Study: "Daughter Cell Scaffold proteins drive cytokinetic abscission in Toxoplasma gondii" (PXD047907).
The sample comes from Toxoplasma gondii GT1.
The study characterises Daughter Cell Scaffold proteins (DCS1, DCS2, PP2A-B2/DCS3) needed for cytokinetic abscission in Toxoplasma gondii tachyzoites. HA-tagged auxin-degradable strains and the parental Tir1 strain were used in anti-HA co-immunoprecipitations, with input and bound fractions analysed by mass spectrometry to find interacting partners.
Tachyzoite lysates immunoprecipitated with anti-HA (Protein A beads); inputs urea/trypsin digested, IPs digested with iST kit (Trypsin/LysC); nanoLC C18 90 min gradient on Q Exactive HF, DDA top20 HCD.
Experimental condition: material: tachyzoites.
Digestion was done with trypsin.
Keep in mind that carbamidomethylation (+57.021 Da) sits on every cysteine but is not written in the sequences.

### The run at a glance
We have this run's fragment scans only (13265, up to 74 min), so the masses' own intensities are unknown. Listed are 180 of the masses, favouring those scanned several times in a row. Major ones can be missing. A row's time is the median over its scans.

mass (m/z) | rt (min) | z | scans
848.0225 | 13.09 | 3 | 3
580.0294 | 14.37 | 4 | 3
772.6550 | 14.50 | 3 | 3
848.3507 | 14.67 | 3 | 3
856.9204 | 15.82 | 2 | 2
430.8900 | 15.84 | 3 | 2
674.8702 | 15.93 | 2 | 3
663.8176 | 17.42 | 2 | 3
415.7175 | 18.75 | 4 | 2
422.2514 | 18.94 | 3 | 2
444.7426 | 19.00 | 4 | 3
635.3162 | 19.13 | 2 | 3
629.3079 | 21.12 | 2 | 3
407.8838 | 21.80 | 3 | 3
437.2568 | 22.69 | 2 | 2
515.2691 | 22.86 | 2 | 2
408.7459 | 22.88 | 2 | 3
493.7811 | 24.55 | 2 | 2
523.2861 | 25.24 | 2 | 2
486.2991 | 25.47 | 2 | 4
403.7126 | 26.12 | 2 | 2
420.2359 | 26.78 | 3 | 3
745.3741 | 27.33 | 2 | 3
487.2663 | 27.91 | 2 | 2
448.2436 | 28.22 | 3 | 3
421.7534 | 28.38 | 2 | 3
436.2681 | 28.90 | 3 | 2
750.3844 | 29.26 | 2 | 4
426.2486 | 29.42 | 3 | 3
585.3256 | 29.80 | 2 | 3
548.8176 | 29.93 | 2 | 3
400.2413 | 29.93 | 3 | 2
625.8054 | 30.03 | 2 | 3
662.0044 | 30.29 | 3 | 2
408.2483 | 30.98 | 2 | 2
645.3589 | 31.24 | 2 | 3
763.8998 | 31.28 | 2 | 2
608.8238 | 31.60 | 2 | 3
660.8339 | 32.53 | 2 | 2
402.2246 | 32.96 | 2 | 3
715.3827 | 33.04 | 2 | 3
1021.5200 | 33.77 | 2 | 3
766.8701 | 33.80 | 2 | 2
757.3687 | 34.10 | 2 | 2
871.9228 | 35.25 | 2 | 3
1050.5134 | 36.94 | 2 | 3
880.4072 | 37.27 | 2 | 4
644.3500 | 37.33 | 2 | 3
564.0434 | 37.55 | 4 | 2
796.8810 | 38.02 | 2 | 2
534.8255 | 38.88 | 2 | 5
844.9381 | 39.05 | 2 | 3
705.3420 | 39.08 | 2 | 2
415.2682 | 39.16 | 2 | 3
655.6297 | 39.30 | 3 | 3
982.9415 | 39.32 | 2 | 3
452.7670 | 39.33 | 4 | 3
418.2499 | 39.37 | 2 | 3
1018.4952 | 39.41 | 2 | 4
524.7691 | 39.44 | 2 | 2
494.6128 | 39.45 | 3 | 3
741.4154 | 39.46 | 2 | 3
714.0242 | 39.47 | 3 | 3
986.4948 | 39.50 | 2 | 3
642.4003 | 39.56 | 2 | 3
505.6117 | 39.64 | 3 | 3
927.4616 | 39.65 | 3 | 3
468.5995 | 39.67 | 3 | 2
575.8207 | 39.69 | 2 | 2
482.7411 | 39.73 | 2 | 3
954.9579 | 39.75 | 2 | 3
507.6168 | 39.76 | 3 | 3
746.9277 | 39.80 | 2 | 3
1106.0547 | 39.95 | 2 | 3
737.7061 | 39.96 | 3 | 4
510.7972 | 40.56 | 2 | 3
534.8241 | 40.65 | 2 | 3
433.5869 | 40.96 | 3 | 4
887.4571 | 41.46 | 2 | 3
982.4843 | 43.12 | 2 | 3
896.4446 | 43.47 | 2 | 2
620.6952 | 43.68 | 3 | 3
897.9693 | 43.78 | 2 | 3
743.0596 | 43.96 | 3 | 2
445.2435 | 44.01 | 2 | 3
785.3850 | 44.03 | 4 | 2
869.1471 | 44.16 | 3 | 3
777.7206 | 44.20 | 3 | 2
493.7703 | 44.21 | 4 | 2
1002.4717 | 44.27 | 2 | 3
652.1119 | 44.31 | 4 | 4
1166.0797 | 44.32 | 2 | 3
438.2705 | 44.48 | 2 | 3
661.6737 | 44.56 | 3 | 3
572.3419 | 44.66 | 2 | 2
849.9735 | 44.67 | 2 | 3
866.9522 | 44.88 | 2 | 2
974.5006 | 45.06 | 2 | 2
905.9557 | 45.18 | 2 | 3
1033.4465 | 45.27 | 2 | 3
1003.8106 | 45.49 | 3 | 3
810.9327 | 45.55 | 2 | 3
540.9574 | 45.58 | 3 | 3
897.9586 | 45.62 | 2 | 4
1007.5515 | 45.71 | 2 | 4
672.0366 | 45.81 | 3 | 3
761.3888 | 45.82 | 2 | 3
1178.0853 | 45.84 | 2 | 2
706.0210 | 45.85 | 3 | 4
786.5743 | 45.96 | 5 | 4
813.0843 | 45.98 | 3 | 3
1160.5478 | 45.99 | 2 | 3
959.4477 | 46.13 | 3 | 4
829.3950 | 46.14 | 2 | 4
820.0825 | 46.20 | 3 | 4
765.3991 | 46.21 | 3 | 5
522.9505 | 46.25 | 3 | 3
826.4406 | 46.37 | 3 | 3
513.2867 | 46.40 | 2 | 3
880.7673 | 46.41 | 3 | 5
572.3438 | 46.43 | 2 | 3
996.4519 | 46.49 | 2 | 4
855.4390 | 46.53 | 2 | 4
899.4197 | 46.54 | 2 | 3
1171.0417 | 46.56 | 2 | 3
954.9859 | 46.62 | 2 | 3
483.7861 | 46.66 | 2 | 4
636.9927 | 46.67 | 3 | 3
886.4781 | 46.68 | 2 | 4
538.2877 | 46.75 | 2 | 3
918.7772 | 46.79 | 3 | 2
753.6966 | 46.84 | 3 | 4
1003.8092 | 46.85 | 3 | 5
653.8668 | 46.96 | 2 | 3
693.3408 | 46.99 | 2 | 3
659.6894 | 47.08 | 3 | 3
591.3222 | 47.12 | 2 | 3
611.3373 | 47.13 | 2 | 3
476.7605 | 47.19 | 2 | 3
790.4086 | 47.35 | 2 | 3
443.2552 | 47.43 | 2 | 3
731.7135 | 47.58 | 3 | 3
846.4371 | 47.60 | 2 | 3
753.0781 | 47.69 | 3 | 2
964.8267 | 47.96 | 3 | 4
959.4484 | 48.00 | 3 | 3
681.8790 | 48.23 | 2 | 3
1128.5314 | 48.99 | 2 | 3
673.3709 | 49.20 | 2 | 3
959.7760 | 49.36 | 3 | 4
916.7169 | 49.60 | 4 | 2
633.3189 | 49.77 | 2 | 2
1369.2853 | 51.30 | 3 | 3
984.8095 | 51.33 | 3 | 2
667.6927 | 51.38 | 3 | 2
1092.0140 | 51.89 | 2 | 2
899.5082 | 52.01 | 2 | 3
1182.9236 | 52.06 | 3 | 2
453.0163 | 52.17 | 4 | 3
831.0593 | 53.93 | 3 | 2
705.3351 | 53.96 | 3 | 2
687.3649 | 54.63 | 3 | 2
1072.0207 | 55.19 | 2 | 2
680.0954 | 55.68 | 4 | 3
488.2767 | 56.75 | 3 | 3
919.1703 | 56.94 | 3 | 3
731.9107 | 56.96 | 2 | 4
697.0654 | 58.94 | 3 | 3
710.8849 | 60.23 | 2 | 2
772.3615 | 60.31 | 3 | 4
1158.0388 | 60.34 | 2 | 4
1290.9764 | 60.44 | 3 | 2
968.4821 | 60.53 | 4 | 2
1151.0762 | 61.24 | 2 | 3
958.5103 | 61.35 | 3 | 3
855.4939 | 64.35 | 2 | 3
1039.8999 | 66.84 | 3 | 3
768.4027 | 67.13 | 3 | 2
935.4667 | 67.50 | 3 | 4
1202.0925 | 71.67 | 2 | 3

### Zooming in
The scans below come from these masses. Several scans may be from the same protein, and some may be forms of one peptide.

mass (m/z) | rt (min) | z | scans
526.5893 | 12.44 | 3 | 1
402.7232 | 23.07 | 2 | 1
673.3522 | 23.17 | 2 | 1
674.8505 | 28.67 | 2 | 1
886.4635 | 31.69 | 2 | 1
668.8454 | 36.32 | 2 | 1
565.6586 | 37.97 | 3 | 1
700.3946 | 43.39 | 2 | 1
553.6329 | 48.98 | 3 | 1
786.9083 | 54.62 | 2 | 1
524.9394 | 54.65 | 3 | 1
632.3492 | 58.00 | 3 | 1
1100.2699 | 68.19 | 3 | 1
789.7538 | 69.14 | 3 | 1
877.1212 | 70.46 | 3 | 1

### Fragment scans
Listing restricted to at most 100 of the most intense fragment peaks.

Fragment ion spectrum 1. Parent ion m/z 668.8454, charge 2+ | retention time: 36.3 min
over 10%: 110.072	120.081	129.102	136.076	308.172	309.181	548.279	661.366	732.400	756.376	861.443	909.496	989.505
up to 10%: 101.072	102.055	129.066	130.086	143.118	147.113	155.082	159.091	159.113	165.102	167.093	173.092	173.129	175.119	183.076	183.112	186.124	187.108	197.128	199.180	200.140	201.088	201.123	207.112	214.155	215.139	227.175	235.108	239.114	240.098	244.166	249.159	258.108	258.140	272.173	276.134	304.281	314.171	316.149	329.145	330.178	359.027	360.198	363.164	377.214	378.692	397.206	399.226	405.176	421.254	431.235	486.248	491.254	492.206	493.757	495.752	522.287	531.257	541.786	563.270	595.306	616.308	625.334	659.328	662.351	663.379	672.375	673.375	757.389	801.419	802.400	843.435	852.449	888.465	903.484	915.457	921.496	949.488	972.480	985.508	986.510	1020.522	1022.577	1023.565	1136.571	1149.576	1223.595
Identified fragments: 101.072 imm Q; 102.055 imm E; 120.081 imm F; 173.129 a2; 175.119 y1; 183.112 b2-18; 201.123 b2; 314.171 int(EAL); 329.145 int(QEA); 330.178 b3-18; 363.164 int(SFQ); 377.214 y3; 405.176 int(FQE); 486.248 y9-18^2; 491.254 y4; 492.206 int(SFQE); 531.257 y5-17; 548.279 y5; 661.366 y6; 732.400 y7; 843.435 y8-18; 861.443 y8; 972.480 y9-17; 989.505 y9; 1136.571 y10; 1223.595 y11
Sequences that fit:
  ISFQEALGNTTR - 0.99

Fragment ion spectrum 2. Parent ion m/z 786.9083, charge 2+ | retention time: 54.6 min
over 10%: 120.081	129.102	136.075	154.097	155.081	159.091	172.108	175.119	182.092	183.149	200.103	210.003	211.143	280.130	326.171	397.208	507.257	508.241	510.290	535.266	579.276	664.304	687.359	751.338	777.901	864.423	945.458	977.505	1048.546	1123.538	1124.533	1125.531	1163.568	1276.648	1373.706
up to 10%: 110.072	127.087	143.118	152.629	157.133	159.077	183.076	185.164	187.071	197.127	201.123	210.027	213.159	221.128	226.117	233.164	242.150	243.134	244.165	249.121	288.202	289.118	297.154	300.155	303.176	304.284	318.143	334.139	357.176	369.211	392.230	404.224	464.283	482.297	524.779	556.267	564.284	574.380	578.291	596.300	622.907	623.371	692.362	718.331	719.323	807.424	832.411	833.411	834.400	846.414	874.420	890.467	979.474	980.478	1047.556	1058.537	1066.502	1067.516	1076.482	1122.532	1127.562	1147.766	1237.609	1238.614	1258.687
Identified fragments: 159.077 int(TG); 172.108 a2; 175.119 y1; 182.092 b2-18; 183.076 b2-17; 183.149 int(PL-28); 187.071 int(DA); 200.103 b2; 201.123 int(LS); 211.143 int(PL); 280.130 b3-17; 297.154 b3; 300.155 int(LDA); 303.176 y3; 326.171 int(PLD); 392.230 b4-18; 397.208 int(APLD); 404.224 y4; 507.257 b5-18; 508.241 b5-17; 510.290 int(PLDAL); 524.779 y10^2; 535.266 y5; 578.291 b6-18; 579.276 b6-17; 596.300 b6; 623.371 int(PLDALL); 664.304 y6; 687.359 y13^2; 692.362 b7-17; 751.338 y7; 777.901 precursor-18^2; 846.414 y8-18; 864.423 y8; 977.505 y9; 1048.546 y10; 1163.568 y11; 1276.648 y12; 1373.706 y13
Sequences that fit:
  QAPLDALLSEMTGAR - 0.99

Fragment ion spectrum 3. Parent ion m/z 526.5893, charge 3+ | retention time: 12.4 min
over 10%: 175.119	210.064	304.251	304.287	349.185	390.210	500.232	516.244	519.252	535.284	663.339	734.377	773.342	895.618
Identified fragments: 175.119 y1; 349.185 y3; 516.244 b4; 535.284 y5; 663.339 y7; 734.377 y8; 773.342 b6
Sequences that fit:
  TREEQEAAGASVSSR - 0.99

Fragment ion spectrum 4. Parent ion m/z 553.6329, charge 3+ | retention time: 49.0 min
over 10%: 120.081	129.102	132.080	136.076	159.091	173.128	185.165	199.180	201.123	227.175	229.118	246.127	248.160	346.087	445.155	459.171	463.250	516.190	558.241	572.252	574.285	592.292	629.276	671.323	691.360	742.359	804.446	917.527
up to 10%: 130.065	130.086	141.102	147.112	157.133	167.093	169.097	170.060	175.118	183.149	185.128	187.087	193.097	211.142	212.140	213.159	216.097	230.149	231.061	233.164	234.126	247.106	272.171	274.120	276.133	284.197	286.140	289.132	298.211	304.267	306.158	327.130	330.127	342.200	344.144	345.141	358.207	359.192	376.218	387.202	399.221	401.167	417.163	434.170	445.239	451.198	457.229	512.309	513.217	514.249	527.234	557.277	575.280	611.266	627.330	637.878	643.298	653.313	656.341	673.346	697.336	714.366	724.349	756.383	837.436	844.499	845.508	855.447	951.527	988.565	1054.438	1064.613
Identified fragments: 129.102 y1-18; 130.086 y1-17; 147.112 y1; 157.133 int(AL-28); 185.128 int(AL); 185.165 int(LV-28); 199.180 a2; 201.123 int(LD-28); 213.159 int(LV); 216.097 int(SQ); 227.175 b2; 229.118 int(LD); 230.149 y2-18; 231.061 int(DD); 248.160 y2; 284.197 int(VAL); 286.140 int(DVA); 298.211 int(ALL); 327.130 int(ESQ-18); 330.127 int(DDV); 342.200 b3; 344.144 int(LDD); 345.141 int(ESQ); 346.087 int(DDD); 358.207 y3-18; 359.192 y3-17; 376.218 y3; 399.221 int(DVAL); 401.167 int(DDVA); 445.155 int(DDDV); 445.239 y4-18; 457.229 b4; 459.171 int(LDDD); 463.250 y4; 572.252 b5; 574.285 y5-18; 592.292 y5; 653.313 b6-18; 671.323 b6; 673.346 y6-18; 691.360 y6; 714.366 a7; 724.349 b7-18; 742.359 b7; 804.446 y7; 837.436 b8-18; 855.447 b8; 917.527 y8; 988.565 y9
Sequences that fit:
  LLDDDVALLVESQTK - 0.99

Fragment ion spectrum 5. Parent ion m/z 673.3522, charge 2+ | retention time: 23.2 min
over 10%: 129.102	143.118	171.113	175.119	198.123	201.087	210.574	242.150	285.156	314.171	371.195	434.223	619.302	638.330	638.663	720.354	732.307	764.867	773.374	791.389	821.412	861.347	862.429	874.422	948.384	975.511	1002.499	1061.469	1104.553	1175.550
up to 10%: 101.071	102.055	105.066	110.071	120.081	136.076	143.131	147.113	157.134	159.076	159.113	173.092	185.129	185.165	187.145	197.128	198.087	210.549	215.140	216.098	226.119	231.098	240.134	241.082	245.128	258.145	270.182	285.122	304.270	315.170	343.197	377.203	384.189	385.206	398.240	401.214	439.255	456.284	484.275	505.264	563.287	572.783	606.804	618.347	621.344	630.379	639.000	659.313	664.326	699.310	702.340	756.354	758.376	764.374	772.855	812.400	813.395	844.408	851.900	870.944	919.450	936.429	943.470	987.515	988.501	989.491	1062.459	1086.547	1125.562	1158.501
Identified fragments: 102.055 imm E; 129.102 y1-18; 143.118 a2; 147.113 y1; 171.113 b2; 242.150 b3; 258.145 y2-18; 314.171 int(AEL); 343.197 a4; 371.195 b4; 377.203 y3; 385.206 int(AELA); 434.223 y4; 456.284 a5; 484.275 b5; 505.264 y5; 619.302 y6; 702.340 y7-18; 720.354 y7; 773.374 y8-18; 791.389 y8; 844.408 y9-18; 862.429 y9; 975.511 y10; 1086.547 y11-18; 1104.553 y11
Sequences that fit:
  AVAELAATNAGTEK - 0.99

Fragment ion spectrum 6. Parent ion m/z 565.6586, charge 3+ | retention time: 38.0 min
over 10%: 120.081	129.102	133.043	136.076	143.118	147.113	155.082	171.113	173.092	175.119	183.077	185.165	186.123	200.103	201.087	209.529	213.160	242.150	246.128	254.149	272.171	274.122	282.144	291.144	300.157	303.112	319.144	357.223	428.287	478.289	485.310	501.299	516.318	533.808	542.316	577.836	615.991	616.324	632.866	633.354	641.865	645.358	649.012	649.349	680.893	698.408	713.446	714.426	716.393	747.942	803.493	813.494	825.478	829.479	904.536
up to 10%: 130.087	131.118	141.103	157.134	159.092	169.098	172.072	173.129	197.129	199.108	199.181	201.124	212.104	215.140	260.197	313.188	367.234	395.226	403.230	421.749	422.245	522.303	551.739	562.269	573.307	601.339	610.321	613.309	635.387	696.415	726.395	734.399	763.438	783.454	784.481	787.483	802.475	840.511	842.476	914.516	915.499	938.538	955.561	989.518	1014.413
Identified fragments: 173.092 a2; 175.119 y1; 183.077 b2-18; 201.087 b2; 272.171 y2; 282.144 b3-18; 300.157 b3; 313.188 int(LQA); 357.223 y6^2; 395.226 b4-18; 421.749 y7^2; 478.289 y8^2; 533.808 y9-17^2; 542.316 y9^2; 577.836 y10^2; 632.866 y11-18^2; 633.354 y11-17^2; 641.865 y11^2; 696.415 y6-17; 698.408 y12^2; 713.446 y6; 747.942 y13^2; 783.454 y14^2; 842.476 y7; 938.538 y8-17; 955.561 y8
Sequences that fit:
  EAVLQAQLESVVRPR - 0.99
Likely interfering peptide: AACIAEILDR/2 at m/z 566.30, with 303.112 b3; 403.230 y3; 516.318 y4; 645.358 y5; 716.393 y6; 829.479 y7

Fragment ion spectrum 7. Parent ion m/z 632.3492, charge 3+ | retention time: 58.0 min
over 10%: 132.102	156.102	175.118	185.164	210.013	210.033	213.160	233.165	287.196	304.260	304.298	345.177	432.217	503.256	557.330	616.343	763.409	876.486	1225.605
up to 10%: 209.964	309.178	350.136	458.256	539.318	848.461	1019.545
Identified fragments: 175.118 y1; 185.164 a2; 213.160 b2; 345.177 int(VTSG); 350.136 int(SDF); 432.217 y3; 458.256 b5; 503.256 y4; 539.318 b6-18; 557.330 b6; 616.343 y5; 763.409 y6; 876.486 y7; 1019.545 b10; 1225.605 y10
Sequences that fit:
  LVTSGVLSDFIFLAQER - 0.99

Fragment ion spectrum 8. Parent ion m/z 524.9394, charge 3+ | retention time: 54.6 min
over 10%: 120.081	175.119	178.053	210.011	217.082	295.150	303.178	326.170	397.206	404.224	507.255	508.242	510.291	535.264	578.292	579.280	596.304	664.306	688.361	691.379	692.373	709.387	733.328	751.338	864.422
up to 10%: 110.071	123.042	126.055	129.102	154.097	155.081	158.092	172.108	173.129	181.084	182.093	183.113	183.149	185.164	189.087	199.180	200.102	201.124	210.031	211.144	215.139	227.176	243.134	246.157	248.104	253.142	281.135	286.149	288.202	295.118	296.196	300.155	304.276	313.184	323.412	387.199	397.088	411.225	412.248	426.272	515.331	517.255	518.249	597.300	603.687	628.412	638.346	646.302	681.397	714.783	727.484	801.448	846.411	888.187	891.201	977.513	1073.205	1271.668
The same neutral mass as scan 2, at another charge and at about the same time. Recurring here: scan 2's y1, y3, y4, y5, y6, y7, y8 and y9.
Identified fragments: 158.092 y1-17; 172.108 a2; 173.129 int(LS-28); 175.119 y1; 182.093 b2-18; 183.113 int(LS-18); 183.149 int(PL-28); 189.087 int(SE-28); 199.180 int(LL-28); 200.102 b2; 201.124 int(LS); 211.144 int(PL); 217.082 int(SE); 227.176 int(LL); 246.157 y2; 286.149 y3-17; 300.155 int(LDA); 303.178 y3; 326.170 int(PLD); 387.199 y4-17; 397.206 int(APLD); 404.224 y4; 507.255 b5-18; 508.242 b5-17; 510.291 int(PLDAL); 517.255 y5-18; 535.264 y5; 578.292 b6-18; 579.280 b6-17; 596.304 b6; 646.302 y6-18; 664.306 y6; 681.397 a7; 691.379 b7-18; 709.387 b7; 733.328 y7-18; 751.338 y7; 846.411 y8-18; 864.422 y8; 977.513 y9
Sequences that fit:
  QAPLDALLSEMTGAR - 0.99

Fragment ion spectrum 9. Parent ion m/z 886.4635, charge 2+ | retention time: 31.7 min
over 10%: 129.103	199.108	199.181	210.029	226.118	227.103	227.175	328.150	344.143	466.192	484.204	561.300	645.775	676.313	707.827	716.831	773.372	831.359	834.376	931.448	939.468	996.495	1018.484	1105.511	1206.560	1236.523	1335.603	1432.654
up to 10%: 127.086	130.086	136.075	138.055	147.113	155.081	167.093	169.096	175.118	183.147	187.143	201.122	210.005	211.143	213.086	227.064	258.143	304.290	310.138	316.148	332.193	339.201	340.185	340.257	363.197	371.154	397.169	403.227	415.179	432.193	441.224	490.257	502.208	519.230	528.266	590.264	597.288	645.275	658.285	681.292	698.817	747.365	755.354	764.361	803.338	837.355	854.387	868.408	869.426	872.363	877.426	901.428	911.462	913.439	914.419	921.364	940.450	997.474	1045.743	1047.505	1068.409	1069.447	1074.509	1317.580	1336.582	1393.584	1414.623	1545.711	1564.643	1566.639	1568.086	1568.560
Identified fragments: 129.103 y1-18; 130.086 y1-17; 147.113 y1; 183.147 int(LP-28); 199.108 int(PE-28); 199.181 a2; 211.143 int(LP); 227.103 int(PE); 227.175 b2; 258.143 y2-17; 310.138 int(PET-18); 328.150 int(PET); 332.193 y3; 340.185 int(LPE); 340.257 b3; 371.154 int(PSAD); 403.227 y4; 415.179 int(PETS); 490.257 y5; 561.300 y6; 707.827 y15-18^2; 716.831 y15^2; 747.365 y8; 764.361 y16-18^2; 773.372 y16^2; 913.439 y10-18; 914.419 y10-17; 931.448 y10; 1018.484 y11; 1105.511 y12; 1206.560 y13; 1317.580 y14-18; 1335.603 y14; 1432.654 y15
Sequences that fit:
  LILPETSSPSADASAGQK - 0.99

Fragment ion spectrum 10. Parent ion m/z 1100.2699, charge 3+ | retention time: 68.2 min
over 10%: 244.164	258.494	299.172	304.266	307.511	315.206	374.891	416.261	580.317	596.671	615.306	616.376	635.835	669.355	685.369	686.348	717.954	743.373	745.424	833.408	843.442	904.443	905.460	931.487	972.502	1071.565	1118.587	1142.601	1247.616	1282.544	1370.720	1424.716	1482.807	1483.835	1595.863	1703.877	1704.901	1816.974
Identified fragments: 244.164 y2; 299.172 b6-18^2; 315.206 y3; 615.306 y7; 635.835 b12^2; 685.369 b13^2; 686.348 y8; 833.408 y9; 843.442 b8; 904.443 y10; 972.502 b9; 1071.565 b10; 1118.587 y12; 1142.601 b11; 1247.616 y13; 1482.807 b14; 1703.877 y17; 1816.974 y18
Sequences that fit:
  LASNKTDLEVAQVILPVFLETIAFAADGGAPK - 0.99

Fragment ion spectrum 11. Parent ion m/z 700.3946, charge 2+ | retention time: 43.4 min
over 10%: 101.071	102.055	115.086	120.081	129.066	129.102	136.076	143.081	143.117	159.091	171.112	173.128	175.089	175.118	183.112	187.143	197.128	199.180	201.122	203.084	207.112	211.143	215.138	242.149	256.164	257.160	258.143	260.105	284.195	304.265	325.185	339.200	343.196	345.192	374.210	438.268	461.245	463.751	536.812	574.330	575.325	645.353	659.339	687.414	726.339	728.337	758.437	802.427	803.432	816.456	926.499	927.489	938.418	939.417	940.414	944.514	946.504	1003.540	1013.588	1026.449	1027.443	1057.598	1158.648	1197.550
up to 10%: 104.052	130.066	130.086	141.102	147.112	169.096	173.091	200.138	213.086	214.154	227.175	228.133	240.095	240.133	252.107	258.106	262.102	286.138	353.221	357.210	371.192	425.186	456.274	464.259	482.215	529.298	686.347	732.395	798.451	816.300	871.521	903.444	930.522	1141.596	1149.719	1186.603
Identified fragments: 101.071 imm Q; 102.055 imm E; 115.086 a2; 143.081 b2; 175.118 y1; 214.154 a3; 240.133 int(ISG-18); 242.149 b3; 258.143 int(ISG); 325.185 b4-18; 343.196 b4; 371.192 int(LQE); 374.210 y4; 438.268 b5-18; 456.274 b5; 461.245 y5; 463.751 y9-18^2; 529.298 y10^2; 574.330 y6; 687.414 y7; 798.451 y8-18; 816.456 y8; 926.499 y9-18; 927.489 y9-17; 944.514 y9; 1057.598 y10; 1158.648 y11
Sequences that fit:
  AAVTLQEIISGAAR - 0.99
Likely interfering peptide: MAGLSPDMIFCR/2 at m/z 699.32, with 203.084 b2; 260.105 b3; 482.215 y3; 726.339 y5; 938.418 y7

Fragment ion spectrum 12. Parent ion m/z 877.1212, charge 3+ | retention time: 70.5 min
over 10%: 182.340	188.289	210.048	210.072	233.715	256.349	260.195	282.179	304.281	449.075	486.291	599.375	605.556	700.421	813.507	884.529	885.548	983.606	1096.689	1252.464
Identified fragments: 260.195 y2; 282.179 int(LPA); 486.291 y4; 599.375 y5; 700.421 y6; 813.507 y7; 884.529 y8; 983.606 y9; 1096.689 y10; 1252.464 b11
Sequences that fit:
  GADEDTQFDCLPAILVALTLPELK - 0.90

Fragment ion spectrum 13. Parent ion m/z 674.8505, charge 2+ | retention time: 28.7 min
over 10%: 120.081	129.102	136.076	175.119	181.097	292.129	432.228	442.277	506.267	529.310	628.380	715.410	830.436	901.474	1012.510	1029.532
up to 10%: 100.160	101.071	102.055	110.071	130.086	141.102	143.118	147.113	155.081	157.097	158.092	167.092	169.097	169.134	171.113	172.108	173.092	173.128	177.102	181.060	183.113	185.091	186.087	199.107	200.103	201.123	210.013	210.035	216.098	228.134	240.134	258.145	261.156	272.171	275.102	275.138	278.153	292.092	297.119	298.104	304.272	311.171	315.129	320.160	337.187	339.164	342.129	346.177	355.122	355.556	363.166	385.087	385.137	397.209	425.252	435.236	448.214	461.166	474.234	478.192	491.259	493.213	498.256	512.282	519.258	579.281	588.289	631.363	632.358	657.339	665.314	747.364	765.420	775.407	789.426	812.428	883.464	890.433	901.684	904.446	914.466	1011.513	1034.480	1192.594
Identified fragments: 101.071 imm Q; 129.102 a2; 136.076 imm Y; 143.118 int(GL-28); 155.081 int(PG); 157.097 b2; 158.092 y1-17; 171.113 int(GL); 172.108 int(QA-28); 175.119 y1; 185.091 int(SP); 200.103 int(QA); 292.129 int(YQ); 315.129 int(QAD); 320.160 b3; 363.166 int(YQA); 425.252 y4-17; 442.277 y4; 448.214 b4; 478.192 int(YQAD); 491.259 a5; 506.267 y10-18^2; 512.282 y5-17; 519.258 b5; 529.310 y5; 588.289 y11-17^2; 628.380 y6; 715.410 y7; 812.428 y8-18; 830.436 y8; 883.464 y9-18; 901.474 y9; 1011.513 y10-18; 1012.510 y10-17; 1029.532 y10; 1192.594 y11
Sequences that fit:
  GVYQADSVSPGLR - 0.99

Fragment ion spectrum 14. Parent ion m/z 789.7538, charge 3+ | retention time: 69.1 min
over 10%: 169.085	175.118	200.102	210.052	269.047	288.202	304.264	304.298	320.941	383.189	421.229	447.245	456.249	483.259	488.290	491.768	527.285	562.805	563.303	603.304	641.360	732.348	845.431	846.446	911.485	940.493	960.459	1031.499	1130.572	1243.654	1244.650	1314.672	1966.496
Identified fragments: 175.118 y1; 200.102 b2; 288.202 y2; 383.189 b4-17; 488.290 y4; 603.304 y5; 641.360 b7; 732.348 y6; 845.431 y7; 911.485 b10; 940.493 y19-17^2; 960.459 y8; 1031.499 y9; 1130.572 y10; 1243.654 y11; 1244.650 y11 13C; 1314.672 y12
Sequences that fit:
  QATVAAVAQAAAALVADLEDAELR - 0.99

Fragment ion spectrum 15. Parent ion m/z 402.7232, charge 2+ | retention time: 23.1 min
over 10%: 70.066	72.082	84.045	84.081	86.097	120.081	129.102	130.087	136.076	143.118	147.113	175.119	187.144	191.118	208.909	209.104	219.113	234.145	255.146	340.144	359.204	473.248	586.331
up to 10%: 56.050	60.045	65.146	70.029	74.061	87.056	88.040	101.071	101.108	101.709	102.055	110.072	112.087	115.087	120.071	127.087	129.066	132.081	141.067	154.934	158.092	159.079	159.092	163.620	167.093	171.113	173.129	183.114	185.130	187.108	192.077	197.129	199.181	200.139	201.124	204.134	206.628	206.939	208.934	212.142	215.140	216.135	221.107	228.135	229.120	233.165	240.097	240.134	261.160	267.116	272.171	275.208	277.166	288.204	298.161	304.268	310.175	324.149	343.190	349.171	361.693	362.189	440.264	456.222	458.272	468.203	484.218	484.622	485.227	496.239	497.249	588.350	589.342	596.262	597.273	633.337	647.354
Identified fragments: 60.045 imm S; 70.066 imm P; 86.097 imm L/I; 87.056 imm N; 112.087 imm R-17; 120.081 imm F; 158.092 y1-17; 175.119 y1; 191.118 a2; 200.139 int(LN-28); 219.113 b2; 228.135 int(LN); 233.165 int(FL-28); 255.146 y2-17; 261.160 int(FL); 272.171 y2; 359.204 y3; 456.222 y4-17; 473.248 y4; 586.331 y5
Sequences that fit:
  AFLNSPR - 0.98

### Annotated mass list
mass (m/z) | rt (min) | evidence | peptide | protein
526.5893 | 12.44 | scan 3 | TREEQEAAGASVSSR | Transmembrane protein (S7UQS3)
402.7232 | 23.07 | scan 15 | AFLNSPR | Putative eukaryotic initiation factor 2B epsilon subunit (S7V3K4)
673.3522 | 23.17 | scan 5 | AVAELAATNAGTEK | Transmembrane protein (S7UQS3)
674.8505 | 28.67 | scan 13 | GVYQADSVSPGLR | Putative eukaryotic initiation factor 2B epsilon subunit (S7V3K4)
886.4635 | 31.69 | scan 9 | LILPETSSPSADASAGQK | Uncharacterized protein (S7UTB1)
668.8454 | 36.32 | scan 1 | ISFQEALGNTTR | Transmembrane protein (S7UQS3)
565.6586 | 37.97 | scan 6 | EAVLQAQLESVVRPR | Uncharacterized protein (S7UTB1)
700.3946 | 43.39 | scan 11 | AAVTLQEIISGAAR | Transmembrane protein (S7UQS3)
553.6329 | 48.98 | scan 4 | LLDDDVALLVESQTK | Putative eukaryotic initiation factor 2B epsilon subunit (S7V3K4)
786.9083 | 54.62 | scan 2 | QAPLDALLSEMTGAR | Transmembrane protein (S7UQS3)
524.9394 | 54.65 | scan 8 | QAPLDALLSEMTGAR | Transmembrane protein (S7UQS3)
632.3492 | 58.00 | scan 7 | LVTSGVLSDFIFLAQER | Transmembrane protein (S7UQS3)
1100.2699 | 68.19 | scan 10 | LASNKTDLEVAQVILPVFLETIAFAADGGAPK | Putative eukaryotic initiation factor 2B epsilon subunit (S7V3K4)
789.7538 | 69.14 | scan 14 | QATVAAVAQAAAALVADLEDAELR | Uncharacterized protein (S7UTB1)
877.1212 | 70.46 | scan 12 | GADEDTQFDCLPAILVALTLPELK | Putative eukaryotic initiation factor 2B epsilon subunit (S7V3K4)

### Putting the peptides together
- Scans 1, 2, 3, 5, 7, 8 and 11: 6 peptides of Transmembrane protein (TGGT1_289380, S7UQS3). These scans cover residues 317-330, 365-376, 447-461, 484-498, 751-764 and 812-828 of its 921 residues.
- Scans 4, 10, 12, 13 and 15: 5 peptides of Putative eukaryotic initiation factor 2B epsilon subunit (TGGT1_274190, S7V3K4). These scans cover residues 50-73, 232-246, 389-401, 637-668 and 784-790 of its 809 residues.
- Scans 6, 9 and 14: 3 peptides of Uncharacterized protein (TGGT1_314540, S7UTB1). These scans cover residues 60-77, 204-218 and 239-262 of its 607 residues.